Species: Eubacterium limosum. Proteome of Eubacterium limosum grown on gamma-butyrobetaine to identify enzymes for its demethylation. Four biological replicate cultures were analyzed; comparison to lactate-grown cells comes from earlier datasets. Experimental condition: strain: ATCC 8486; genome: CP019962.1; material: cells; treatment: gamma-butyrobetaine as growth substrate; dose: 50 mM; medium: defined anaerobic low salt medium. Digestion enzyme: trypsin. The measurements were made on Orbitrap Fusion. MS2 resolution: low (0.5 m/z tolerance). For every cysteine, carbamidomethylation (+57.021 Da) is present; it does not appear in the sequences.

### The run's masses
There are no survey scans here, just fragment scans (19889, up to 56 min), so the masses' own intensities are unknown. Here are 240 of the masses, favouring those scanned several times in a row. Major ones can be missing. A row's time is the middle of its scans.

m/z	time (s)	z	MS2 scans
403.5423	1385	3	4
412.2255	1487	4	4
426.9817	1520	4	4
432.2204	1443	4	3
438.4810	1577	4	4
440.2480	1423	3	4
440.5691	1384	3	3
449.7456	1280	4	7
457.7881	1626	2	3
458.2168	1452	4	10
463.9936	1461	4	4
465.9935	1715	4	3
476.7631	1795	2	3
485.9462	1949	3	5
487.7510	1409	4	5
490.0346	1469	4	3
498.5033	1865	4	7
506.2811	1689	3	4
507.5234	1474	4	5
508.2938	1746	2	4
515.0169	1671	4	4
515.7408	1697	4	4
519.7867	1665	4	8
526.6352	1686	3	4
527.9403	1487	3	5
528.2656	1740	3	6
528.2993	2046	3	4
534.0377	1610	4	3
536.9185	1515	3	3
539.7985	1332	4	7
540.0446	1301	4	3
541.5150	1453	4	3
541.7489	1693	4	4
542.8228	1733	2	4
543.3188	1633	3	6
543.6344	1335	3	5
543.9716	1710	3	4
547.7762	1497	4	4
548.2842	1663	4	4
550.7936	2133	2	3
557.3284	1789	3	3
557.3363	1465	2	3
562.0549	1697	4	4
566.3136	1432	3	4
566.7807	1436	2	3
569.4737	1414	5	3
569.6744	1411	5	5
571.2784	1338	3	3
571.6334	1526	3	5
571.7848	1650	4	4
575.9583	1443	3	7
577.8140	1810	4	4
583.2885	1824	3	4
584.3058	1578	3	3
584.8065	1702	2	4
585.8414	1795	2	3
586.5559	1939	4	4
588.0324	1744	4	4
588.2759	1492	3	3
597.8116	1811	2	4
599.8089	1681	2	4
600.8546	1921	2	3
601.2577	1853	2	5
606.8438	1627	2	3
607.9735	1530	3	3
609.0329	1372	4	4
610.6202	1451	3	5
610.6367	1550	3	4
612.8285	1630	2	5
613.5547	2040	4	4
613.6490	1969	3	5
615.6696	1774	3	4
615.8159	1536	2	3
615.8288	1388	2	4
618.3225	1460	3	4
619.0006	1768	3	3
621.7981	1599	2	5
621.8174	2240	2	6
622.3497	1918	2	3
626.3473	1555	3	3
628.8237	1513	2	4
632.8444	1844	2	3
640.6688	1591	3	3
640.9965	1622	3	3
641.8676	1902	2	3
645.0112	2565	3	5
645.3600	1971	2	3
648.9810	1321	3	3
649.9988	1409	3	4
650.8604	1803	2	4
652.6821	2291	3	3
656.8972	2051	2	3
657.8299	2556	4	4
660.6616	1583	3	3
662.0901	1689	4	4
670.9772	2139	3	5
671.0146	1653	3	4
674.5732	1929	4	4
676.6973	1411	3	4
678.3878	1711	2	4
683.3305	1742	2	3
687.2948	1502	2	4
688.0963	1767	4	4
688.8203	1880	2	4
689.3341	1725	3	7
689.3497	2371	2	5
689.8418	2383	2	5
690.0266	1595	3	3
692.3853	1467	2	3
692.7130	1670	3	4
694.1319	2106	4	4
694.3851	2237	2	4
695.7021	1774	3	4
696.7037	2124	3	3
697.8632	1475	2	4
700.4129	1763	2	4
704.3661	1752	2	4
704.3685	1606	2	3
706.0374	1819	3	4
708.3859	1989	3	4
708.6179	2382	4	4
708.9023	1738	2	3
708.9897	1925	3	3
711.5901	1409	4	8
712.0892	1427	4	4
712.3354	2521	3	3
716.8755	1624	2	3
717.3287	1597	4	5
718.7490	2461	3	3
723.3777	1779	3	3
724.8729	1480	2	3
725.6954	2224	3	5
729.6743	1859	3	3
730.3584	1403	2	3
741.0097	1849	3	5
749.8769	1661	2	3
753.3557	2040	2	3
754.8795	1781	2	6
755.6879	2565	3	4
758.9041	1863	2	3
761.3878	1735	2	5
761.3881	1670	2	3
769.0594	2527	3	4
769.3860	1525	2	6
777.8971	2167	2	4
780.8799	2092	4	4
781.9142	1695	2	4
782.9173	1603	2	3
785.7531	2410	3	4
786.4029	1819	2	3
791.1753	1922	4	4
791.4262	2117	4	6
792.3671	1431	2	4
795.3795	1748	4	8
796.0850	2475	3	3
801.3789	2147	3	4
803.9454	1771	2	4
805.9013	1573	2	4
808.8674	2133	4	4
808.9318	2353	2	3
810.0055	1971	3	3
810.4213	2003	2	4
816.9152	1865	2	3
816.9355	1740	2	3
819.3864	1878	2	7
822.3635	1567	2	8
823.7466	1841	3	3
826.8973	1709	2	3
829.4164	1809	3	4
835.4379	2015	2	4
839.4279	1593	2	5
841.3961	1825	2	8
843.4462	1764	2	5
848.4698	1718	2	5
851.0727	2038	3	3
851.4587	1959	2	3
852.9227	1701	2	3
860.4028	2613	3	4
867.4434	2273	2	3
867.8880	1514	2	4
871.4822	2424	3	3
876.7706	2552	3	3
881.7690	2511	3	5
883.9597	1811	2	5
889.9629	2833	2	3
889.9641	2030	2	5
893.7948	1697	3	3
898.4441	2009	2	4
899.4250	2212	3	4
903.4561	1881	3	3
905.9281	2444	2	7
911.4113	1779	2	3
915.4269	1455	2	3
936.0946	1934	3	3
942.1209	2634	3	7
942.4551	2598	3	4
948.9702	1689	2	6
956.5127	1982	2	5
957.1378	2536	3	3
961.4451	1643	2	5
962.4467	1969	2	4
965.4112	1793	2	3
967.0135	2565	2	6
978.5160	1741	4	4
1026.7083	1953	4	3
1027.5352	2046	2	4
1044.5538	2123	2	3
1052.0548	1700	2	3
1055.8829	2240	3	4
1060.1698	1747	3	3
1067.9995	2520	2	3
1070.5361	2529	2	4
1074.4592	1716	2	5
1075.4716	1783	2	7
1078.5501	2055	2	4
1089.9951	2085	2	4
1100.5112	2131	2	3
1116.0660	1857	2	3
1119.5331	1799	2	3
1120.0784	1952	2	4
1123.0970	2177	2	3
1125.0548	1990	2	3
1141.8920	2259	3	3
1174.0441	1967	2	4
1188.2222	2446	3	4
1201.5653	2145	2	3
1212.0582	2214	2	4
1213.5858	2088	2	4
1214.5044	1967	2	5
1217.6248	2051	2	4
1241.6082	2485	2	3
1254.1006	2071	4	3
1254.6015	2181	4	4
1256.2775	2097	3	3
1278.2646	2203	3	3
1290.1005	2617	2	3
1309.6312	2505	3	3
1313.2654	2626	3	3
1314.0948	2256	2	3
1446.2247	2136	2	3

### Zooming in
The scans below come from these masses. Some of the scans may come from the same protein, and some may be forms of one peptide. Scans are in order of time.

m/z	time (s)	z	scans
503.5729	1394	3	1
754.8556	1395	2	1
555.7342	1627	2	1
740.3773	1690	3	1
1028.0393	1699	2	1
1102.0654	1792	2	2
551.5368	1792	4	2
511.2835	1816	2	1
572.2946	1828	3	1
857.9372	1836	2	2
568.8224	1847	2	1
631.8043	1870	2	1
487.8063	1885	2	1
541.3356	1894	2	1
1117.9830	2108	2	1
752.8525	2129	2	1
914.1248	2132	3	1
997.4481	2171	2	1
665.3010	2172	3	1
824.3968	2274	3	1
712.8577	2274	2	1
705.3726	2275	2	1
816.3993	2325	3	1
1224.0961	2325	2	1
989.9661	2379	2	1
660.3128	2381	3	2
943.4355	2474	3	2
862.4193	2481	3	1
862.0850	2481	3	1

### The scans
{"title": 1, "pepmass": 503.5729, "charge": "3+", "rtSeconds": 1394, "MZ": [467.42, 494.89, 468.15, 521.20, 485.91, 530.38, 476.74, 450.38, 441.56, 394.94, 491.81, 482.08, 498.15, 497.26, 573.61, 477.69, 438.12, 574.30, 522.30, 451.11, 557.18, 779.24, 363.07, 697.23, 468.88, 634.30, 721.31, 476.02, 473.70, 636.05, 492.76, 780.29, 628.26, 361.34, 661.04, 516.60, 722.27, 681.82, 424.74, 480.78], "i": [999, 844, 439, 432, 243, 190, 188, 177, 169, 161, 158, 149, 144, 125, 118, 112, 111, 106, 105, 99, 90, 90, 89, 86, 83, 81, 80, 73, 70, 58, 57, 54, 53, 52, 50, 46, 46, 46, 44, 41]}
Assignments: y3 at 363.07, y5 at 521.20, y6 at 634.30, y7 at 721.31, y7²⁺ at 361.34, y8²⁺ at 441.56, y9²⁺ at 476.74, b5 at 557.18, b6 at 628.26, b7²⁺ at 394.94, b8²⁺ at 438.12, b9²⁺ at 494.89, b10²⁺ at 530.38, b11²⁺ at 573.61, b13²⁺ at 681.82, y5+i at 522.30, y7+i at 722.27
Proposed peptide: RDGDIACSIASSEK
P(correct): 99%
Source protein: UDP-glucose 4-epimerase (B2M23_07310, A0AAC9QT07)

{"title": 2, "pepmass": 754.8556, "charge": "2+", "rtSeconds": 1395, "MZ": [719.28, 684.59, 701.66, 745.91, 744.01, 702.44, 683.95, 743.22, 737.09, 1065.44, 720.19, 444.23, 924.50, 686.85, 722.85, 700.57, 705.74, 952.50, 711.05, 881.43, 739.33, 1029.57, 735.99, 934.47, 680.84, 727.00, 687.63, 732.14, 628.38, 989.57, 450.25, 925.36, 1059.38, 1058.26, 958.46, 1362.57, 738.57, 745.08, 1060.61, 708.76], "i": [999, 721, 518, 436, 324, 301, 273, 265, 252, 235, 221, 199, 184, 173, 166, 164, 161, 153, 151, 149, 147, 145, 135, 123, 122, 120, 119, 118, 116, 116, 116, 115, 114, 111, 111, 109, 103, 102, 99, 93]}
Assignments: y4 at 450.25, y8 at 881.43, y9 at 952.50, y10 at 1065.44, b4 at 444.23, b6 at 628.38, b10 at 1059.38, b13 at 1362.57, y9-H2O at 934.47, prec-H2O²⁺ at 745.91
Proposed peptide: RDGDIACSIASSEK
P(correct): 90%
Source protein: UDP-glucose 4-epimerase (B2M23_07310, A0AAC9QT07)

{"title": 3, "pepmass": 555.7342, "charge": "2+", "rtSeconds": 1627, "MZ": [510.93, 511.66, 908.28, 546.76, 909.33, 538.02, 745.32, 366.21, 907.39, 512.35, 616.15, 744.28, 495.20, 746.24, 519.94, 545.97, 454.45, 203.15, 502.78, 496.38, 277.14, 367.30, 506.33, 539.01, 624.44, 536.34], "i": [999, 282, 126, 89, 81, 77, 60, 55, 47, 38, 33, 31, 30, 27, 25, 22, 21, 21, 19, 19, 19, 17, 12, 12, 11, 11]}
Assignments: y2 at 203.15, y3 at 366.21, y4 at 495.20, b5 at 616.15, b6 at 745.32, b7 at 908.28, prec-H2O²⁺ at 546.76, y3+i at 367.30, b6+i at 746.24, b7+i at 909.33
Proposed peptide: NN[Deamidated]QEEEYLA
P(correct): 40%
Other possibilities: N[Deamidated]NQEEEYLA - 35%; NNQ[Deamidated]EEEYLA - 10%
Source protein: Uncharacterized protein (ELLFYP34_00113, A0A6N3EQA0)

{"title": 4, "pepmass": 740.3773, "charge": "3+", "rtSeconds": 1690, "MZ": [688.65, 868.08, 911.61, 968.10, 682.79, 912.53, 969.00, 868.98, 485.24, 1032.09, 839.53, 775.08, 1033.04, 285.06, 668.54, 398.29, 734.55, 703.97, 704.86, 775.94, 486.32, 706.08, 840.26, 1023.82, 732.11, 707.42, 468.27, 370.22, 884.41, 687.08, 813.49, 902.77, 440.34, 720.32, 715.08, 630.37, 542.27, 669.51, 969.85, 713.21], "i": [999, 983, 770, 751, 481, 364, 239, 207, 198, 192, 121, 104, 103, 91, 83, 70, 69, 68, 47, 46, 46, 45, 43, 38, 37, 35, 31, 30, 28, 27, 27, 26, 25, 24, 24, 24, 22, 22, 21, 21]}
Assignments: y12²⁺ at 668.54, y13²⁺ at 703.97, y15²⁺ at 775.08, y16²⁺ at 839.53, y17²⁺ at 868.08, y18²⁺ at 911.61, y19²⁺ at 968.10, y20²⁺ at 1032.09, y20³⁺ at 688.65, b3 at 285.06, b4 at 398.29, b5 at 485.24, b6 at 542.27, b9 at 813.49, b10 at 884.41, b5-NH3 at 468.27, a4 at 370.22, prec-H2O³⁺ at 734.55, b5+i at 486.32
Proposed peptide: GVQISGEAAAGVVAERPEM[Oxidation]FGK
P(correct): 90%
Source protein: Permease (B2M23_17650, A0A0U3FW37)

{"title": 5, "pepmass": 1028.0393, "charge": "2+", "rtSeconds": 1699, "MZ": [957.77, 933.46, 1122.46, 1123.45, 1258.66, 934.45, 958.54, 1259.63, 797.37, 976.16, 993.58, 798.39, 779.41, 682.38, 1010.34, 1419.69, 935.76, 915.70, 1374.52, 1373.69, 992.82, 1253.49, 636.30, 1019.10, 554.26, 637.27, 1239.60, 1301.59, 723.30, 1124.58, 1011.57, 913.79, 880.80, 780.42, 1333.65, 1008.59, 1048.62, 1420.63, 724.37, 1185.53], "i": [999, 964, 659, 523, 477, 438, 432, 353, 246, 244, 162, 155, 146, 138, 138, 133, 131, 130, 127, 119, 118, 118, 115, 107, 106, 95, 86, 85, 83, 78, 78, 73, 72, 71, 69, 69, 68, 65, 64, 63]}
Assignments: y6 at 636.30, y7 at 723.30, y9 at 933.46, y10 at 1048.62, y12 at 1258.66, y13 at 1373.69, b5 at 554.26, b6 at 682.38, b7 at 797.37, b10 at 1122.46, b13 at 1419.69, b7-H2O at 779.41, prec-H2O²⁺ at 1019.10, b7+i at 798.39, y9+i at 934.45, b10+i at 1123.45, y12+i at 1259.63, y13+i at 1374.52, b13+i at 1420.63
Proposed peptide: VPVEEKDPLDPISPYGATK
P(correct): 90%
Source protein: UDP-glucose 4-epimerase (B2M23_07310, A0AAC9QT07)

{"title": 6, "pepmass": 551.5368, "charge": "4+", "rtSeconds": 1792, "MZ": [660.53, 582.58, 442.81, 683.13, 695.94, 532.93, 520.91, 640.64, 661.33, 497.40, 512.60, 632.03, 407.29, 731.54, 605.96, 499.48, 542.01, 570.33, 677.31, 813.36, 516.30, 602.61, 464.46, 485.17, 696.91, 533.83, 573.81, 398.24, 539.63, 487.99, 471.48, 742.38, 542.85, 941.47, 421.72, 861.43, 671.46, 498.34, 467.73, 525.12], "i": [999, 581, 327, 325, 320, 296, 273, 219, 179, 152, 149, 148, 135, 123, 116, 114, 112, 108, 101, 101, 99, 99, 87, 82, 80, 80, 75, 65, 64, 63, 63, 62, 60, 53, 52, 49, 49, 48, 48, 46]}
Against scan 4, this peptide measures about 15.99 Da lighter. Shared peaks include that scan's b4, b5 and b9. Shifted by that mass, divided by the ion's charge: scan 4's y12²⁺ to 660.53, y13²⁺ to 695.94, y20³⁺ to 683.13.
Assignments: y8²⁺ at 497.40, y9²⁺ at 532.93, y10²⁺ at 582.58, y11²⁺ at 632.03, y11³⁺ at 421.72, y12²⁺ at 660.53, y13²⁺ at 695.94, y13³⁺ at 464.46, y14²⁺ at 731.54, y19³⁺ at 640.64, y20³⁺ at 683.13, b4 at 398.24, b5 at 485.17, b8 at 742.38, b9 at 813.36, b9²⁺ at 407.29, b10²⁺ at 442.81, b11 at 941.47, b12²⁺ at 520.91, b13²⁺ at 570.33, b14²⁺ at 605.96, b18²⁺ at 861.43, b6-NH3 at 525.12
Proposed peptide: GVQISGEAAAGVVAERPEMFGK
P(correct): 99%
Source protein: Permease (B2M23_17650, A0A0U3FW37)

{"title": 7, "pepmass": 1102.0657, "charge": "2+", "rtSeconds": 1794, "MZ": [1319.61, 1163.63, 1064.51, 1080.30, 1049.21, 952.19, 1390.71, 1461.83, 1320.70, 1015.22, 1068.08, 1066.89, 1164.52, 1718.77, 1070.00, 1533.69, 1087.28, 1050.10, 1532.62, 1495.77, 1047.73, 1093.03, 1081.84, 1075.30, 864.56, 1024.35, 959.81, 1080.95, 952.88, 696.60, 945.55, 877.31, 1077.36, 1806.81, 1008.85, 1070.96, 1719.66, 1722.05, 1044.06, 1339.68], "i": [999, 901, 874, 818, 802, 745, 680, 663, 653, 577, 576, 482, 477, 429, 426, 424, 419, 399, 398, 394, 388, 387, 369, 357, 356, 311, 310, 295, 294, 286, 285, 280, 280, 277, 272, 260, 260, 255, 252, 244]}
Assignments: y7 at 864.56, y9 at 1064.51, y10 at 1163.63, y12 at 1319.61, y13 at 1390.71, y14 at 1461.83, y15 at 1532.62, y17 at 1718.77, y20²⁺ at 1024.35, b15 at 1339.68, b16 at 1495.77, b18 at 1722.05, prec-H2O²⁺ at 1093.03, y10+i at 1164.52, y12+i at 1320.70, y15+i at 1533.69, y17+i at 1719.66
Proposed peptide: GVQISGEAAAGVVAERPEMFGK
P(correct): 99%
Source protein: Permease (B2M23_17650, A0A0U3FW37)

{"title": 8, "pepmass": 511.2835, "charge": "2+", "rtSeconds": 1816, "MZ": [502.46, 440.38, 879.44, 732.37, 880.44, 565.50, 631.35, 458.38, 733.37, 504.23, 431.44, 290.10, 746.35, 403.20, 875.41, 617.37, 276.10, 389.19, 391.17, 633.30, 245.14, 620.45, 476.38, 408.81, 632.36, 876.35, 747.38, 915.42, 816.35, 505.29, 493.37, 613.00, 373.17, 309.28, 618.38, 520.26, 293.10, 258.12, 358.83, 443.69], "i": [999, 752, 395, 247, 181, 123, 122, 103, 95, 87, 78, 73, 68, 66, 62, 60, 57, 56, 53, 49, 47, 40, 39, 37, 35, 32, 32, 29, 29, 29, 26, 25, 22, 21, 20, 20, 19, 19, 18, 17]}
Assignments: y2 at 276.10, y3 at 389.19, y5 at 631.35, y6 at 732.37, y7 at 879.44, y7²⁺ at 440.38, b3 at 290.10, b4 at 391.17, b5 at 520.26, b6 at 633.30, b7 at 746.35, b8 at 875.41, y2-H2O at 258.12, b4-H2O at 373.17, prec-H2O²⁺ at 502.46, y5+i at 632.36, y6+i at 733.37, b7+i at 747.38, b8+i at 876.35, y7+i at 880.44
Proposed peptide: AAFTELLEK
P(correct): 99%
Source protein: Aminotransferase class I/II-fold pyridoxal phosphate-dependent enzyme (B2M23_15610, A0AAC9QWJ9)

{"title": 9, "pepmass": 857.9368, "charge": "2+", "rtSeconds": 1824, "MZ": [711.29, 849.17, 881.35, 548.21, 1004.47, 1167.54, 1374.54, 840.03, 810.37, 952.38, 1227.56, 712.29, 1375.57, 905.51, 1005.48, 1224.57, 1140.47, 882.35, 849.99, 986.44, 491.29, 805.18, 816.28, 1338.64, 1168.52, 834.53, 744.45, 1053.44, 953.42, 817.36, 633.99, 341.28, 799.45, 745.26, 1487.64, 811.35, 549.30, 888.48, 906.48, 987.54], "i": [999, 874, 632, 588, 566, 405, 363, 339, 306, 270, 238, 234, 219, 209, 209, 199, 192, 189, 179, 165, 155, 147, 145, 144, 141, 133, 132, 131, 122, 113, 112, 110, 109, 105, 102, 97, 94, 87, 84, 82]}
Assignments: y4 at 491.29, y5 at 548.21, y6 at 711.29, y7 at 810.37, y8 at 881.35, y9 at 952.38, y10 at 1053.44, y11 at 1140.47, y12 at 1227.56, y13 at 1374.54, y14 at 1487.64, y14²⁺ at 744.45, b3 at 341.28, b8 at 834.53, b9 at 905.51, b10 at 1004.47, b11 at 1167.54, b12 at 1224.57, b13 at 1338.64, b8-H2O at 816.28, b9-NH3 at 888.48, b10-H2O at 986.44, prec-H2O²⁺ at 849.17, y5+i at 549.30, y6+i at 712.29, y7+i at 811.35, y8+i at 882.35, b9+i at 906.48, y9+i at 953.42, b10-H2O+i at 987.54, b10+i at 1005.48, b11+i at 1168.52, y13+i at 1375.57
Proposed peptide: NIIFSSTAAVYGNTEK
P(correct): 99%
Source protein: UDP-glucose 4-epimerase (B2M23_07310, A0AAC9QT07)

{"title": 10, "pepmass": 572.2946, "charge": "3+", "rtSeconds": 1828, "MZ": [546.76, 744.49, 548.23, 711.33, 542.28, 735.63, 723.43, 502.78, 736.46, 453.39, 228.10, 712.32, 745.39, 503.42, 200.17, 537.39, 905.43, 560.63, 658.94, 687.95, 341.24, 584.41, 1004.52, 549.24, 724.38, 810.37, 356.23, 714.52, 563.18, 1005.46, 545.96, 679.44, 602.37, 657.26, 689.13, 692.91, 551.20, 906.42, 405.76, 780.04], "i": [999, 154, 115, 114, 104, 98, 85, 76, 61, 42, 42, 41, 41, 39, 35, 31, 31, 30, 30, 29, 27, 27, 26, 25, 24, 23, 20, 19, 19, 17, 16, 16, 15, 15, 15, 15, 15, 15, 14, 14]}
The same neutral mass as scan 9, in a different charge state and at about the same time. Recurring here: scan 9's b3, b9, b10, y5, y6, y7 and y14²⁺.
Assignments: y5 at 548.23, y6 at 711.33, y6²⁺ at 356.23, y7 at 810.37, y13²⁺ at 687.95, y14²⁺ at 744.49, b2 at 228.10, b3 at 341.24, b9 at 905.43, b9²⁺ at 453.39, b10 at 1004.52, b10²⁺ at 502.78, b11²⁺ at 584.41, y14-H2O²⁺ at 735.63, a2 at 200.17, y5+i at 549.24, y6+i at 712.32, b9+i at 906.42, b10+i at 1005.46
Proposed peptide: NIIFSSTAAVYGNTEK
P(correct): 90%
Source protein: UDP-glucose 4-epimerase (B2M23_07310, A0AAC9QT07)

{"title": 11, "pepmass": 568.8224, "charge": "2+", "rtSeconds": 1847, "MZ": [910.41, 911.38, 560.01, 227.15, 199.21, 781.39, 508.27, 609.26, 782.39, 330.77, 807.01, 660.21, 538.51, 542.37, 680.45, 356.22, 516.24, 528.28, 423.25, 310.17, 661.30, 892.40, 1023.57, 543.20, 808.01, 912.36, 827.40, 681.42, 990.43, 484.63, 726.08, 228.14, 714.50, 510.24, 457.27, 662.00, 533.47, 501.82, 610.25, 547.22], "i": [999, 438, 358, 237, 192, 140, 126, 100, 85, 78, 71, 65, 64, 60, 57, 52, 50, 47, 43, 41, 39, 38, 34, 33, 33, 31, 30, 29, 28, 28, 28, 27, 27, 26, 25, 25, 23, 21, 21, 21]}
Assignments: y2 at 310.17, y3 at 423.25, y4 at 609.26, y5 at 680.45, y6 at 781.39, y7 at 910.41, y8 at 1023.57, b2 at 227.15, b3 at 356.22, b4 at 457.27, b5 at 528.28, b6 at 714.50, b7 at 827.40, b8 at 990.43, y7-H2O at 892.40, b5-H2O at 510.24, a2 at 199.21, prec-H2O²⁺ at 560.01, y4+i at 610.25, y5+i at 681.42, y6+i at 782.39, y7+i at 911.38
Proposed peptide: IIETAWIYK
P(correct): 99%
Source protein: UDP-glucose 4-epimerase (B2M23_07310, A0AAC9QT07)

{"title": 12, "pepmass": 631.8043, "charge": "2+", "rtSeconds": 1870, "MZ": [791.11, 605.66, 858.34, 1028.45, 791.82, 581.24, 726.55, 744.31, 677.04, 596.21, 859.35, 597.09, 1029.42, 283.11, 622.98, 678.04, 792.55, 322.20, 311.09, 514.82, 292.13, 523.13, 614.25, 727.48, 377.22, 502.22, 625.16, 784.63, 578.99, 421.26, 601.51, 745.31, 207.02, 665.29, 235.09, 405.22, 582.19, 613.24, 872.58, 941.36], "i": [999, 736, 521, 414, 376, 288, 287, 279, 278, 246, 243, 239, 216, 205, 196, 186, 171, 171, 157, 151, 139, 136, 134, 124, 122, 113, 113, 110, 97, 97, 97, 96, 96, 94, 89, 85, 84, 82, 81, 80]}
Assignments: y2 at 322.20, y3 at 421.26, y4 at 581.24, y5 at 744.31, y6 at 858.34, y8 at 1028.45, y8²⁺ at 514.82, y9²⁺ at 596.21, b2 at 235.09, b3 at 292.13, b4 at 405.22, b8 at 941.36, b5-NH3 at 502.22, b6-NH3 at 665.29, a2 at 207.02, a4 at 377.22, prec-H2O²⁺ at 622.98, y4+i at 582.19, y5+i at 745.31, y6+i at 859.35, y8+i at 1029.42
Proposed peptide: AYGLNYCVFR
P(correct): 99%
Source protein: UDP-glucose 4-epimerase (B2M23_07310, A0AAC9QT07)

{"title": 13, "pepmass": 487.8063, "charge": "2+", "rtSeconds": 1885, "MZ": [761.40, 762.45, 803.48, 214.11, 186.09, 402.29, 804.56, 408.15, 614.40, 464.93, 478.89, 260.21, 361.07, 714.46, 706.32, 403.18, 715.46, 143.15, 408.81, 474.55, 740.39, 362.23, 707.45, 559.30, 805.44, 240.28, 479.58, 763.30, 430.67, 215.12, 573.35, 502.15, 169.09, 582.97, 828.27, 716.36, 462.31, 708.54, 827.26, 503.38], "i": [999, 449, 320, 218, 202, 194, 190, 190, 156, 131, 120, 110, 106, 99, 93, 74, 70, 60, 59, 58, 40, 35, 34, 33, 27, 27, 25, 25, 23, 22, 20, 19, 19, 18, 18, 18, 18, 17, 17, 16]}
Assignments: y4 at 402.29, y6 at 614.40, y7 at 761.40, b2 at 214.11, b3 at 361.07, b5 at 573.35, b7-NH3 at 740.39, a2 at 186.09, prec-H2O²⁺ at 478.89, b3+i at 362.23, y4+i at 403.18, y7+i at 762.45
Proposed peptide: NVFIVALAK
P(correct): 99%
Source protein: Aminotransferase class I/II-fold pyridoxal phosphate-dependent enzyme (B2M23_15610, A0AAC9QWJ9)

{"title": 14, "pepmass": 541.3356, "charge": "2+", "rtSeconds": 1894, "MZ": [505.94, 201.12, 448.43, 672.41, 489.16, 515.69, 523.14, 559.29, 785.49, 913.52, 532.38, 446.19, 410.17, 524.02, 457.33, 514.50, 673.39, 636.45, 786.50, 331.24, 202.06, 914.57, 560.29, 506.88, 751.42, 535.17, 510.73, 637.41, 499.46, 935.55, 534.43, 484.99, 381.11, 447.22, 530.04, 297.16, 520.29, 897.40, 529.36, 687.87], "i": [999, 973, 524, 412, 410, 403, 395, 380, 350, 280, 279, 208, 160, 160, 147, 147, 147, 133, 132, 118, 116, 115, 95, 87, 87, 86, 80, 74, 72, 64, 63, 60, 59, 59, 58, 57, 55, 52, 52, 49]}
Assignments: y3 at 331.24, y4 at 446.19, y5 at 559.29, y6 at 672.41, y7 at 785.49, y8 at 913.52, y8²⁺ at 457.33, y9²⁺ at 505.94, b3 at 297.16, b4 at 410.17, b5 at 523.14, b6 at 636.45, b7 at 751.42, b9 at 935.55, y8-H2O²⁺ at 448.43, prec-H2O²⁺ at 532.38, y4+i at 447.22, b5+i at 524.02, y5+i at 560.29, b6+i at 637.41, y6+i at 673.39, y7+i at 786.50, y8+i at 914.57
Proposed peptide: APQLILDAIK
P(correct): 99%
Source protein: Aminotransferase class I/II-fold pyridoxal phosphate-dependent enzyme (B2M23_15610, A0AAC9QWJ9)

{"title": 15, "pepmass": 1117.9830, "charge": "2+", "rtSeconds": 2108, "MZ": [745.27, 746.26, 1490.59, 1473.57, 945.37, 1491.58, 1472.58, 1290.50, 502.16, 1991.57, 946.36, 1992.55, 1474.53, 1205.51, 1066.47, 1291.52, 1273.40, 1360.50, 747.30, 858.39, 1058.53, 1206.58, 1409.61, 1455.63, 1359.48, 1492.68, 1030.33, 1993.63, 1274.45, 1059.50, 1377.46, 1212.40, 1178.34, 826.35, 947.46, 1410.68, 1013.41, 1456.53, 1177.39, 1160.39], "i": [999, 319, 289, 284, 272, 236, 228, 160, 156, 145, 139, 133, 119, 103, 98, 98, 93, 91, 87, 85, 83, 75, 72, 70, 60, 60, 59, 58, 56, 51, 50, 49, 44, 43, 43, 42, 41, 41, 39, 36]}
Assignments: y6 at 745.27, y7 at 858.39, y8 at 945.37, y9 at 1058.53, y10 at 1205.51, y12 at 1409.61, b6 at 826.35, b8 at 1030.33, b9 at 1177.39, b10 at 1290.50, b11 at 1377.46, b12 at 1490.59, b16 at 1991.57, b8-NH3 at 1013.41, b9-NH3 at 1160.39, b10-NH3 at 1273.40, b11-H2O at 1359.48, b11-NH3 at 1360.50, b12-H2O at 1472.58, b12-NH3 at 1473.57, y6+i at 746.26, y8+i at 946.36, y9+i at 1059.50, y10+i at 1206.58, b10-NH3+i at 1274.45, b10+i at 1291.52, y12+i at 1410.68, b12-NH3+i at 1474.53, b12+i at 1491.58, b16+i at 1992.55
Proposed peptide: LCNYCDGFFISIPCEDPK
P(correct): 90%
Source protein: Aminotransferase class I/II-fold pyridoxal phosphate-dependent enzyme (B2M23_15610, A0AAC9QWJ9)

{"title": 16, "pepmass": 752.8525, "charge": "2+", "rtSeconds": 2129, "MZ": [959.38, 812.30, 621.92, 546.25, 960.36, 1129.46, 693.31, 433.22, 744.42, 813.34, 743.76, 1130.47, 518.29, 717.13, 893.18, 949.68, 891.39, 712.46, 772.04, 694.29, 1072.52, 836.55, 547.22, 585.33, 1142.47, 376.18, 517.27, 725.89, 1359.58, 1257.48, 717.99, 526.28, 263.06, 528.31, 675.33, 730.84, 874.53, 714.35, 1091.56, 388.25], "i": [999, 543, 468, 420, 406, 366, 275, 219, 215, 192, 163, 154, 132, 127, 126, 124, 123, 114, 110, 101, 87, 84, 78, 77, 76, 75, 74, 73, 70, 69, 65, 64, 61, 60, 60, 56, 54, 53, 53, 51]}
Assignments: y4 at 526.28, y7 at 812.30, y8 at 959.38, y9 at 1072.52, y10 at 1129.46, y11²⁺ at 621.92, b2 at 263.06, b3 at 376.18, b4 at 433.22, b5 at 546.25, b6 at 693.31, b10 at 1142.47, b11 at 1257.48, b5-H2O at 528.31, b6-H2O at 675.33, a5 at 518.29, prec-H2O²⁺ at 743.76, b5+i at 547.22, b6+i at 694.29, y7+i at 813.34, y8+i at 960.36, y10+i at 1130.47
Proposed peptide: DFIGIFGNDYDTK
P(correct): 99%
Source protein: UDP-glucose 4-epimerase (B2M23_07310, A0AAC9QT07)

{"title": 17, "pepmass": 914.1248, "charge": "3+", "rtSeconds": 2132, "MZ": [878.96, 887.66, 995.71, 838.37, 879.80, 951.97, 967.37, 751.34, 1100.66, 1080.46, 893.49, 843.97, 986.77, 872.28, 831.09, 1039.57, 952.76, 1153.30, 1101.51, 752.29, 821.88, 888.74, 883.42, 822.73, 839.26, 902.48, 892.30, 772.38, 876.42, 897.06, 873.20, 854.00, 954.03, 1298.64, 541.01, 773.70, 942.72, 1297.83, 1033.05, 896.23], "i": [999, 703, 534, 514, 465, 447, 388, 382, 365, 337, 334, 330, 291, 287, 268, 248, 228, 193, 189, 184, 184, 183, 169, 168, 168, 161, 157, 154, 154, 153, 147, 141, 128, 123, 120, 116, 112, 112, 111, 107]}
Assignments: y6 at 751.34, y7 at 838.37, y8 at 967.37, y9 at 1080.46, y9²⁺ at 541.01, y23³⁺ at 876.42, b15²⁺ at 831.09, b18²⁺ at 995.71, b21²⁺ at 1153.30, b23²⁺ at 1297.83, b15-H2O²⁺ at 821.88, b16²⁺ or y16²⁺ at 887.66, y17²⁺ or b17²⁺ at 951.97, y6+i at 752.29, y7+i at 839.26
Proposed peptide: IRDQIVLEGSSFESVLESPAFCEK
P(correct): 90%
Source protein: TIGR02453 family protein (B2M23_16875, A0AAC9W3W8)

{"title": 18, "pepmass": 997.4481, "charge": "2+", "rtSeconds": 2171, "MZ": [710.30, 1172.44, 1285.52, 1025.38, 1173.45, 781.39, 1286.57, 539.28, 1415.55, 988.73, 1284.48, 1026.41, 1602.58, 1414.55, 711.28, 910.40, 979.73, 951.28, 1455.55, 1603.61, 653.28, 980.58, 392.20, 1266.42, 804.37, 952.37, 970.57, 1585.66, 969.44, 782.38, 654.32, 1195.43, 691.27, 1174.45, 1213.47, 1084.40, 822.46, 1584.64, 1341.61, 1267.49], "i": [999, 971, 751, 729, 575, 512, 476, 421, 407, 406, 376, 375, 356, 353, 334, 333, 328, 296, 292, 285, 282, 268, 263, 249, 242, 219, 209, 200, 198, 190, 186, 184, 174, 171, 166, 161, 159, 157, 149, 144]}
Assignments: y3 at 392.20, y4 at 539.28, y5 at 653.28, y6 at 710.30, y7 at 781.39, y8 at 910.40, y9 at 1025.38, y10 at 1172.44, y11 at 1285.52, y12 at 1414.55, b7 at 822.46, b8 at 969.44, b9 at 1084.40, b10 at 1213.47, b11 at 1284.48, b12 at 1341.61, b13 at 1455.55, b14 at 1602.58, b6-H2O at 691.27, b7-H2O at 804.37, b10-H2O at 1195.43, b11-H2O at 1266.42, b14-H2O at 1584.64, b14-NH3 at 1585.66, prec-H2O²⁺ at 988.73, y6+i at 711.28, y7+i at 782.38, y9+i at 1026.41, y10+i at 1173.45, y11+i at 1286.57, b14+i at 1603.61
Proposed peptide: ETTTFELFDEAGNFNMK
P(correct): 99%
Source protein: Aminotransferase class I/II-fold pyridoxal phosphate-dependent enzyme (B2M23_15610, A0AAC9QWJ9)

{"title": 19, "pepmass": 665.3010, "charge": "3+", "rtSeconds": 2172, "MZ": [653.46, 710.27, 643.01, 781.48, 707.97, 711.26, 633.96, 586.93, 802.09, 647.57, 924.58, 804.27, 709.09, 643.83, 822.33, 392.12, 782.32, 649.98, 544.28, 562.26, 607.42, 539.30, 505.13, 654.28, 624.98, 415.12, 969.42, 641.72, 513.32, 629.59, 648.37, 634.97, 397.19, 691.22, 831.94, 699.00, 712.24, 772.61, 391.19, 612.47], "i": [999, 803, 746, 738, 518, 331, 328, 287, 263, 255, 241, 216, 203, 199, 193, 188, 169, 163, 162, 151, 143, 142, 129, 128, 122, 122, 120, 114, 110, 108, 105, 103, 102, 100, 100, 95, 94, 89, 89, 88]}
The same neutral mass as scan 18, at another charge and at about the same time. Shared peaks include scan 18's b7, b8, y3, y4, y5 and y6.
Assignments: y3 at 392.12, y4 at 539.30, y5 at 653.46, y6 at 710.27, y7²⁺ at 391.19, y9²⁺ at 513.32, y10²⁺ at 586.93, y12²⁺ at 707.97, y14²⁺ at 831.94, b7 at 822.33, b8 at 969.42, b10²⁺ at 607.42, b11²⁺ at 643.01, b14²⁺ at 802.09, b4-H2O at 415.12, b5-H2O at 562.26, b6-H2O at 691.22, b7-H2O at 804.27, b11-H2O²⁺ at 633.96, y13²⁺ or y7 at 781.48, y5+i at 654.28, y6+i at 711.26
Proposed peptide: ETTTFELFDEAGNFNMK
P(correct): 99%
Source protein: Aminotransferase class I/II-fold pyridoxal phosphate-dependent enzyme (B2M23_15610, A0AAC9QWJ9)

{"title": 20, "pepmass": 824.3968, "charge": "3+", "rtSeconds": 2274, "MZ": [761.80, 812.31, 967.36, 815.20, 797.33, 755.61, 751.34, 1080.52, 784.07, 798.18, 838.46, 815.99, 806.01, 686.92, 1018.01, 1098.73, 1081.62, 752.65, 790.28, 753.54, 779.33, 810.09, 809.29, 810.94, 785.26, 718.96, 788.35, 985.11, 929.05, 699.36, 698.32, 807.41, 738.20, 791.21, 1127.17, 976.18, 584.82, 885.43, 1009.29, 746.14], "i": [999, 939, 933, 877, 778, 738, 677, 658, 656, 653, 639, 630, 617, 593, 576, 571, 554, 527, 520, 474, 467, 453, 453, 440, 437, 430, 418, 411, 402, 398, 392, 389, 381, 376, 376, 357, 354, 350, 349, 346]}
Against scan 17, this peptide measures about 269.18 Da lighter. Recurring here: that scan's y6, y7, y8 and y9.
Assignments: y6 at 751.34, y7 at 838.46, y8 at 967.36, y9 at 1080.52, b20²⁺ at 1098.73, b6 or y12²⁺ at 698.32, y9+i at 1081.62
Proposed peptide: DQIVLEGSSFESVLESPAFCEK
P(correct): 90%
Source protein: TIGR02453 family protein (B2M23_16875, A0AAC9W3W8)

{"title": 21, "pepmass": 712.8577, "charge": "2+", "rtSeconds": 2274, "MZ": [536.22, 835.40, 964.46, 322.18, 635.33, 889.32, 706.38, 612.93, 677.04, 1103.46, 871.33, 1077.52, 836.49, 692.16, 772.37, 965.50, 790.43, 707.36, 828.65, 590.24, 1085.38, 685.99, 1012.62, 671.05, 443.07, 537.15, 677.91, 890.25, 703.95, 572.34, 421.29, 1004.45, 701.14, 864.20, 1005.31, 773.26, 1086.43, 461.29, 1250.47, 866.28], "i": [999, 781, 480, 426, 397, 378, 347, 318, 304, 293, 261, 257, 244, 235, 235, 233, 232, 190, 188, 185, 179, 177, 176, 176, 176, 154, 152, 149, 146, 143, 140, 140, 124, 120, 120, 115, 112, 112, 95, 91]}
Assignments: y2 at 322.18, y3 at 421.29, y4 at 536.22, y5 at 635.33, y6 at 706.38, y7 at 835.40, y8 at 964.46, y9 at 1077.52, y10²⁺ at 612.93, b4 at 461.29, b5 at 590.24, b7 at 790.43, b8 at 889.32, b9 at 1004.45, b10 at 1103.46, b11 at 1250.47, b5-H2O at 572.34, b7-H2O at 772.37, b8-H2O at 871.33, prec-H2O²⁺ at 703.95, y4+i at 537.15, y6+i at 707.36, b7-H2O+i at 773.26, y7+i at 836.49, b8+i at 890.25, y8+i at 965.50
Proposed peptide: EAFLEEAVDVFR
P(correct): 99%
Source protein: TIGR02453 family protein (B2M23_16875, A0AAC9W3W8)

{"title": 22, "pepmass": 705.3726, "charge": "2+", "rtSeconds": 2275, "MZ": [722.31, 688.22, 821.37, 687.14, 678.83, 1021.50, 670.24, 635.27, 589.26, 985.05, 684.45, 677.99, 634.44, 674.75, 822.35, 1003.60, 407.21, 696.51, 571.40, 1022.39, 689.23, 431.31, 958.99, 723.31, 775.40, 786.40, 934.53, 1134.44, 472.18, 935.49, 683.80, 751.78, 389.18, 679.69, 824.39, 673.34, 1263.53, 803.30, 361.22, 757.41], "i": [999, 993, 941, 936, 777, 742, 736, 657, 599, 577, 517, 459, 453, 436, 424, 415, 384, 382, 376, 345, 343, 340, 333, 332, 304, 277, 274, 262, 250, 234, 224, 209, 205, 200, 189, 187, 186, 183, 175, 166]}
Assignments: y3 at 407.21, y5 at 635.27, y6 at 722.31, y7 at 821.37, y8 at 934.53, y9 at 1021.50, y11²⁺ at 634.44, b4 at 389.18, b6 at 589.26, b8 at 775.40, b10 at 1003.60, b11 at 1134.44, b12 at 1263.53, y7-H2O at 803.30, b8-H2O at 757.41, a4 at 361.22, prec-H2O²⁺ at 696.51, y6+i at 723.31, y7+i at 822.35, y9+i at 1022.39
Proposed peptide: AAFVSLVSDLMEK
P(correct): 99%
Source protein: TIGR02453 family protein (B2M23_16875, A0AAC9W3W8)

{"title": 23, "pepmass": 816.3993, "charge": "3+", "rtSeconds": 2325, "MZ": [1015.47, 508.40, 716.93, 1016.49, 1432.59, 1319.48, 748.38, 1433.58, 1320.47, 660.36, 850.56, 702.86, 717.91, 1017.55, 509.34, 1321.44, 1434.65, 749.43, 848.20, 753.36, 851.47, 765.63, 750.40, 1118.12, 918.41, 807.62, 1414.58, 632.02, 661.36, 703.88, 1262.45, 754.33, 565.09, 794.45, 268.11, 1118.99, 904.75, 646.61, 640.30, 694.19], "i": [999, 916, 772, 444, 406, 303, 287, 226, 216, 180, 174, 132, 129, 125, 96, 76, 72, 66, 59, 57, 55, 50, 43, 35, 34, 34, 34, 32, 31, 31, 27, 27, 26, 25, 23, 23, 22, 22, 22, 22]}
Assignments: y6 at 748.38, y8 at 918.41, y9 at 1015.47, y9²⁺ at 508.40, b3 at 268.11, b6 at 640.30, b7 at 753.36, b11 at 1262.45, b12 at 1319.48, b12²⁺ at 660.36, b13 at 1432.59, b13²⁺ at 716.93, b16²⁺ at 850.56, b13-H2O at 1414.58, y6+i at 749.43, b7+i at 754.33, y9+i at 1016.49, b12+i at 1320.47, b13+i at 1433.58
Proposed peptide: GLPDEQICDYAGIPGIPEFLDK
P(correct): 90%
Source protein: Aminotransferase class I/II-fold pyridoxal phosphate-dependent enzyme (B2M23_15610, A0AAC9QWJ9)

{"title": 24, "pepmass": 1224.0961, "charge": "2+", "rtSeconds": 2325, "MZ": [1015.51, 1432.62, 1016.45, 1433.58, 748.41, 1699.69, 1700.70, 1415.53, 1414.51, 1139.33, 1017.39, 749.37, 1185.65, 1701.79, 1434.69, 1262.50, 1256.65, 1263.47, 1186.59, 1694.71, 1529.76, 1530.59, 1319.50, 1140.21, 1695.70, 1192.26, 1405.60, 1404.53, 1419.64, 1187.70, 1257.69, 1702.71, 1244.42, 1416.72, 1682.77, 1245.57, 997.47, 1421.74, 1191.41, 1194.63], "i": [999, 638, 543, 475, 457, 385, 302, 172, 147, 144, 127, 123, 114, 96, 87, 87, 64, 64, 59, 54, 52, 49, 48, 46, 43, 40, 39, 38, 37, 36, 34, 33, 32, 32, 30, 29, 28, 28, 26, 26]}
Same neutral mass as scan 23, in a different charge state and at about the same time. The peaks in common include that scan's b11, b12, b13, y6 and y9.
Assignments: y6 at 748.41, y9 at 1015.51, y11 at 1185.65, y12 at 1256.65, y13 at 1419.64, y15 at 1694.71, y20²⁺ at 1139.33, b10 at 1191.41, b11 at 1262.50, b12 at 1319.50, b13 at 1432.62, b14 at 1529.76, b16 at 1699.69, y9-H2O at 997.47, b11-H2O at 1244.42, b13-H2O at 1414.51, b13-NH3 at 1415.53, b16-NH3 at 1682.77, a13 at 1404.53, y6+i at 749.37, y9+i at 1016.45, y11+i at 1186.59, y12+i at 1257.69, b11+i at 1263.47, b13-NH3+i at 1416.72, b13+i at 1433.58, b14+i at 1530.59, y15+i at 1695.70, b16+i at 1700.70
Proposed peptide: GLPDEQICDYAGIPGIPEFLDK
P(correct): 90%
Source protein: Aminotransferase class I/II-fold pyridoxal phosphate-dependent enzyme (B2M23_15610, A0AAC9QWJ9)

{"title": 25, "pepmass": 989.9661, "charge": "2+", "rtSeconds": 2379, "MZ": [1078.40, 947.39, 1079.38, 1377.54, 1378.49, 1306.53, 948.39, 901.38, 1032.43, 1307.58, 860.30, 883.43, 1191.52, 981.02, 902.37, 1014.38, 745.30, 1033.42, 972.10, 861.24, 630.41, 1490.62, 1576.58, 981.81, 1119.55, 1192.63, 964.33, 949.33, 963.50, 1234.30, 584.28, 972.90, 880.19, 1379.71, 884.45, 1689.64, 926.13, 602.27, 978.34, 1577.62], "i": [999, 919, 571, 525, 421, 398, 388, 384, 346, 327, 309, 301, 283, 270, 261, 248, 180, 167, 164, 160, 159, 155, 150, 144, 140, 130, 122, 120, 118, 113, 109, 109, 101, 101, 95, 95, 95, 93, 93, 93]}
Assignments: y5 at 630.41, y6 at 745.30, y7 at 860.30, y8 at 947.39, y9 at 1078.40, y10 at 1191.52, y11 at 1306.53, y12 at 1377.54, y13 at 1490.62, y16²⁺ at 926.13, b6 at 602.27, b9 at 901.38, b10 at 1032.43, b11 at 1119.55, b15 at 1576.58, b16 at 1689.64, b6-H2O at 584.28, b9-H2O at 883.43, b10-H2O at 1014.38, prec-H2O²⁺ at 981.02, y7+i at 861.24, b9-H2O+i at 884.45, b9+i at 902.37, y8+i at 948.39, b10+i at 1033.42, y9+i at 1079.38, y10+i at 1192.63, y11+i at 1307.58, y12+i at 1378.49, b15+i at 1577.62
Proposed peptide: GAMQTLADIMSDDNLLDR
P(correct): 99%
Source protein: Aminotransferase class I/II-fold pyridoxal phosphate-dependent enzyme (B2M23_15610, A0AAC9QWJ9)

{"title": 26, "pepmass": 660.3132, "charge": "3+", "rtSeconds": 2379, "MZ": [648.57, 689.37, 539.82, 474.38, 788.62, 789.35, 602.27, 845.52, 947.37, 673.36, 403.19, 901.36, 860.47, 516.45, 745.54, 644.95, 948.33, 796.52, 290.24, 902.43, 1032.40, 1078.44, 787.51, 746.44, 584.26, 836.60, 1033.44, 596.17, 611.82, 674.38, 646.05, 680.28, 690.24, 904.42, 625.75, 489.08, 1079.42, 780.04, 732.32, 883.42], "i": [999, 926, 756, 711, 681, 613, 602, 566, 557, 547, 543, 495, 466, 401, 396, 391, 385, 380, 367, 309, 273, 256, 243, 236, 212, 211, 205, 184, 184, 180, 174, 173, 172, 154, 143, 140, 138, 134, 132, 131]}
Same neutral mass as scan 25, in a different charge state and at about the same time. The peaks in common include that scan's b6, b9, b10, y6, y8 and y9.
Assignments: y2 at 290.24, y3 at 403.19, y4 at 516.45, y6 at 745.54, y8 at 947.37, y8²⁺ at 474.38, y9 at 1078.44, y9²⁺ at 539.82, y10²⁺ at 596.17, y12²⁺ at 689.37, y14²⁺ at 796.52, b5 at 489.08, b6 at 602.27, b7 at 673.36, b9 at 901.36, b10 at 1032.40, b14²⁺ at 732.32, b16²⁺ at 845.52, y12-H2O²⁺ at 680.28, y14-H2O²⁺ at 787.51, b6-H2O at 584.26, b9-H2O at 883.42, b15-H2O²⁺ at 780.04, b16-H2O²⁺ at 836.60, y7 or y15²⁺ at 860.47, b7+i at 674.38, y6+i at 746.44, b9+i at 902.43, y8+i at 948.33, b10+i at 1033.44, y9+i at 1079.42
Proposed peptide: GAMQTLADIMSDDNLLDR
P(correct): 99%
Source protein: Aminotransferase class I/II-fold pyridoxal phosphate-dependent enzyme (B2M23_15610, A0AAC9QWJ9)

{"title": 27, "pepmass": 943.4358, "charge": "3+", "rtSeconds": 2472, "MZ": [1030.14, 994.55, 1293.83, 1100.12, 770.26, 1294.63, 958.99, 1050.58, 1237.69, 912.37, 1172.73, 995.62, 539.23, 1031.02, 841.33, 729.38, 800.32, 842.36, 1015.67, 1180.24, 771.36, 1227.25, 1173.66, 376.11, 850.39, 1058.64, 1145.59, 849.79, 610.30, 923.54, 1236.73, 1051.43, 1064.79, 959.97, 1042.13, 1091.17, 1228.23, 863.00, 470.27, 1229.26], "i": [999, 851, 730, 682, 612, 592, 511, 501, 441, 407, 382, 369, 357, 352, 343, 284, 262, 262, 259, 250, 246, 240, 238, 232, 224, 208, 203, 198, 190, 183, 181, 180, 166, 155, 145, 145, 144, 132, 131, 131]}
Assignments: y3 at 376.11, y4 at 539.23, y5 at 610.30, y6 at 770.26, y7 at 841.33, y8 at 912.37, y19²⁺ at 1050.58, y20²⁺ at 1100.12, y21²⁺ at 1180.24, y22²⁺ at 1236.73, b5 at 470.27, b7 at 729.38, b8 at 800.32, b16²⁺ at 850.39, b17²⁺ at 923.54, b18²⁺ at 958.99, b19²⁺ at 994.55, b20²⁺ at 1030.14, b22²⁺ at 1145.59, b23²⁺ at 1227.25, y20-H2O²⁺ at 1091.17, y6+i at 771.36
Proposed peptide: N[Deamidated]GAIICVAPTEEIAEEFAAACAYSNR
P(correct): 85%
Other possibilities: another sequence or form - 15%
Source protein: Aminotransferase class I/II-fold pyridoxal phosphate-dependent enzyme (B2M23_15610, A0AAC9QWJ9)

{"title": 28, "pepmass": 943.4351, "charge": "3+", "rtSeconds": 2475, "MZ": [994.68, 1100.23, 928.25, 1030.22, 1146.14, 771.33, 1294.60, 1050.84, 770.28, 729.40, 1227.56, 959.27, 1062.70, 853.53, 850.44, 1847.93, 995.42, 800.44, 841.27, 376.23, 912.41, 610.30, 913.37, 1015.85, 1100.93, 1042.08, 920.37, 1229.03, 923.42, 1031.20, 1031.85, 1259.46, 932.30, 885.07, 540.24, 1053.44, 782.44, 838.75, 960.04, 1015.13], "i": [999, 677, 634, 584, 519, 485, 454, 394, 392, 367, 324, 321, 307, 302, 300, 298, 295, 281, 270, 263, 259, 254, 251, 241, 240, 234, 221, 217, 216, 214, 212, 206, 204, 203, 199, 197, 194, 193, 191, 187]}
Same precursor as scan 27 and at about the same time. Shared peaks include scan 27's b19²⁺, b20²⁺, y3, y5, y6, y8, y19²⁺ and y20²⁺.
Assignments: y3 at 376.23, y5 at 610.30, y6 at 770.28, y8 at 912.41, y11 at 1259.46, y18²⁺ at 1015.13, y19²⁺ at 1050.84, y20²⁺ at 1100.23, b7 at 729.40, b8 at 800.44, b17²⁺ at 923.42, b18²⁺ at 959.27, b19²⁺ at 994.68, b20²⁺ at 1030.22, b8-H2O at 782.44, b21-H2O²⁺ at 1100.93
Proposed peptide: N[Deamidated]GAIICVAPTEEIAEEFAAACAYSNR
P(correct): 80%
Other possibilities: another sequence or form - 20%
Source protein: Aminotransferase class I/II-fold pyridoxal phosphate-dependent enzyme (B2M23_15610, A0AAC9QWJ9), if the peptide is right

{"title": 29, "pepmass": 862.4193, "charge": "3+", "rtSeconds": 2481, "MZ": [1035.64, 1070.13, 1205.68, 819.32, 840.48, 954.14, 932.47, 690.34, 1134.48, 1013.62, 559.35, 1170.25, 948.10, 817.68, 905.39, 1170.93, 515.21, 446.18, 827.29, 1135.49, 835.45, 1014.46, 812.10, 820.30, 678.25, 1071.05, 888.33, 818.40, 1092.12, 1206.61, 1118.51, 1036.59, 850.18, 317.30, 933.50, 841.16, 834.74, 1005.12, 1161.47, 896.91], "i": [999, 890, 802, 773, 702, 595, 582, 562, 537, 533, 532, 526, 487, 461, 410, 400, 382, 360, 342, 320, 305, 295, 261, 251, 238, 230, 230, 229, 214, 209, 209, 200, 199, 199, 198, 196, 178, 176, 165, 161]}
Assignments: y3 at 317.30, y4 at 446.18, y5 at 559.35, y6 at 690.34, y7 at 819.32, y8 at 932.47, y10 at 1118.51, y15²⁺ at 812.10, y16²⁺ at 840.48, y17²⁺ at 896.91, y18²⁺ at 954.14, y19²⁺ at 1035.64, y20²⁺ at 1092.12, y22²⁺ at 1170.93, b5 at 515.21, b6 at 678.25, b8 at 905.39, b16²⁺ at 827.29, b18²⁺ at 948.10, b19²⁺ at 1013.62, b20²⁺ at 1070.13, b22²⁺ at 1170.25, b23²⁺ at 1205.68, b8-NH3 at 888.33, b11 or b21²⁺ at 1134.48, b22-H2O²⁺ or b22-NH3²⁺ at 1161.47, y7+i at 820.30, y8+i at 933.50
Proposed peptide: NESAIYNLGN[Deamidated]GQGFSVLEMIEAAR via the M+1 peak
P(correct): 60%
Other possibilities: NESAIYNLGNGQ[Deamidated]GFSVLEMIEAAR via the M+1 peak - 25%
Source protein: UDP-glucose 4-epimerase (B2M23_07310, A0AAC9QT07)

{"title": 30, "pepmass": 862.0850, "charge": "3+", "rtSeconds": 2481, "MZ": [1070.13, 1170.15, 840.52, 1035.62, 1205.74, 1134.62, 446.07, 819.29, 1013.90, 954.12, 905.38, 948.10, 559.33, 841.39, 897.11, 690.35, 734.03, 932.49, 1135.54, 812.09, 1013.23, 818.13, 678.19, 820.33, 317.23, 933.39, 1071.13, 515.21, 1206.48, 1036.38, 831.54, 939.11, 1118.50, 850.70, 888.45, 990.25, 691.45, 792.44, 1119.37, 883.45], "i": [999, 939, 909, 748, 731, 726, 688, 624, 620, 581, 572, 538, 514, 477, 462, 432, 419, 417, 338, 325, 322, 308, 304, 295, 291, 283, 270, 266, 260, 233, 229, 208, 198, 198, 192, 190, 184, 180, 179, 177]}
Assignments: y3 at 317.23, y5 at 559.33, y6 at 690.35, y7 at 819.29, y8 at 932.49, y10 at 1118.50, y15²⁺ at 812.09, y16²⁺ at 840.52, y17²⁺ at 897.11, y18²⁺ at 954.12, y19²⁺ at 1035.62, b5 at 515.21, b6 at 678.19, b7 at 792.44, b8 at 905.38, b14²⁺ at 734.03, b17²⁺ at 883.45, b18²⁺ at 948.10, b19²⁺ at 1013.90, b20²⁺ at 1070.13, b21²⁺ at 1134.62, b22²⁺ at 1170.15, b23²⁺ at 1205.74, y16-H2O²⁺ at 831.54, b18-H2O²⁺ at 939.11, y6+i at 691.45, y7+i at 820.33, y8+i at 933.39
Proposed peptide: NESAIYNLGN[Deamidated]GQGFSVLEMIEAAR
P(correct): 50%
Other possibilities: NESAIYNLGNGQ[Deamidated]GFSVLEMIEAAR - 30%; another sequence or form - 20%
Source protein: UDP-glucose 4-epimerase (B2M23_07310, A0AAC9QT07), if the peptide is right

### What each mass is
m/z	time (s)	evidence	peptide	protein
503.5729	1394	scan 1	RDGDIACSIASSEK	UDP-glucose 4-epimerase (A0AAC9QT07)
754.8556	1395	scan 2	RDGDIACSIASSEK	UDP-glucose 4-epimerase (A0AAC9QT07)
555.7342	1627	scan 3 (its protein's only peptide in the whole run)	NN[Deamidated]QEEEYLA (site uncertain)	Uncharacterized protein (A0A6N3EQA0) (rests on one peptide)
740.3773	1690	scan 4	GVQISGEAAAGVVAERPEM[Oxidation]FGK	Permease (A0A0U3FW37)
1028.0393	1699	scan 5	VPVEEKDPLDPISPYGATK	UDP-glucose 4-epimerase (A0AAC9QT07)
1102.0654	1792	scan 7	GVQISGEAAAGVVAERPEMFGK	Permease (A0A0U3FW37)
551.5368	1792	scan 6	GVQISGEAAAGVVAERPEMFGK	Permease (A0A0U3FW37)
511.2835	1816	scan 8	AAFTELLEK	Aminotransferase class I/II-fold pyridoxal phosphate-dependent enzyme (A0AAC9QWJ9)
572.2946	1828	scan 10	NIIFSSTAAVYGNTEK	UDP-glucose 4-epimerase (A0AAC9QT07)
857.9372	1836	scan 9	NIIFSSTAAVYGNTEK	UDP-glucose 4-epimerase (A0AAC9QT07)
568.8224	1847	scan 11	IIETAWIYK	UDP-glucose 4-epimerase (A0AAC9QT07)
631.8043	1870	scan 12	AYGLNYCVFR	UDP-glucose 4-epimerase (A0AAC9QT07)
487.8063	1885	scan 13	NVFIVALAK	Aminotransferase class I/II-fold pyridoxal phosphate-dependent enzyme (A0AAC9QWJ9)
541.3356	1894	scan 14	APQLILDAIK	Aminotransferase class I/II-fold pyridoxal phosphate-dependent enzyme (A0AAC9QWJ9)
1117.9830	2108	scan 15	LCNYCDGFFISIPCEDPK	Aminotransferase class I/II-fold pyridoxal phosphate-dependent enzyme (A0AAC9QWJ9)
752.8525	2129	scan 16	DFIGIFGNDYDTK	UDP-glucose 4-epimerase (A0AAC9QT07)
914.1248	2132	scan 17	IRDQIVLEGSSFESVLESPAFCEK	TIGR02453 family protein (A0AAC9W3W8)
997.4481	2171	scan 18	ETTTFELFDEAGNFNMK	Aminotransferase class I/II-fold pyridoxal phosphate-dependent enzyme (A0AAC9QWJ9)
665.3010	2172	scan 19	ETTTFELFDEAGNFNMK	Aminotransferase class I/II-fold pyridoxal phosphate-dependent enzyme (A0AAC9QWJ9)
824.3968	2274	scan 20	DQIVLEGSSFESVLESPAFCEK	TIGR02453 family protein (A0AAC9W3W8)
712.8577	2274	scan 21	EAFLEEAVDVFR	TIGR02453 family protein (A0AAC9W3W8)
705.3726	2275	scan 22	AAFVSLVSDLMEK	TIGR02453 family protein (A0AAC9W3W8)
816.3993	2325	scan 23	GLPDEQICDYAGIPGIPEFLDK	Aminotransferase class I/II-fold pyridoxal phosphate-dependent enzyme (A0AAC9QWJ9)
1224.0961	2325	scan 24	GLPDEQICDYAGIPGIPEFLDK	Aminotransferase class I/II-fold pyridoxal phosphate-dependent enzyme (A0AAC9QWJ9)
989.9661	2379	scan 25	GAMQTLADIMSDDNLLDR	Aminotransferase class I/II-fold pyridoxal phosphate-dependent enzyme (A0AAC9QWJ9)
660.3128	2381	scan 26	GAMQTLADIMSDDNLLDR	Aminotransferase class I/II-fold pyridoxal phosphate-dependent enzyme (A0AAC9QWJ9)
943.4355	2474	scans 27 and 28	N[Deamidated]GAIICVAPTEEIAEEFAAACAYSNR	Aminotransferase class I/II-fold pyridoxal phosphate-dependent enzyme (A0AAC9QWJ9)
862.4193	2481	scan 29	NESAIYNLGN[Deamidated]GQGFSVLEMIEAAR via the M+1 peak (uncertain)	UDP-glucose 4-epimerase (A0AAC9QT07)
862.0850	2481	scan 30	NESAIYNLGN[Deamidated]GQGFSVLEMIEAAR (only a guess)	UDP-glucose 4-epimerase (A0AAC9QT07), if the peptide is right

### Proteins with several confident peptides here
- Scans 1, 2, 5, 9, 10, 11, 12, 16 and 29: 7 peptides of UDP-glucose 4-epimerase (B2M23_07310, A0AAC9QT07). These scans cover residues 111-145, 158-167, 203-215, 243-266, 281-294 and 311-319 of its 321 residues. Scan 30 may belong here too.
- Scans 8, 13, 14, 15, 18, 19, 23, 24, 25, 26 and 27: 8 peptides of Aminotransferase class I/II-fold pyridoxal phosphate-dependent enzyme (B2M23_15610, A0AAC9QWJ9). These scans cover residues 64-85, 146-162, 166-174, 269-294, 303-320, 350-367, 377-385 and 402-411 of its 416 residues. Scan 28 may belong here too.
- Scans 17, 20, 21 and 22: 4 peptides of TIGR02453 family protein (B2M23_16875, A0AAC9W3W8). These scans cover residues 35-47, 127-150 and 195-206 of its 228 residues.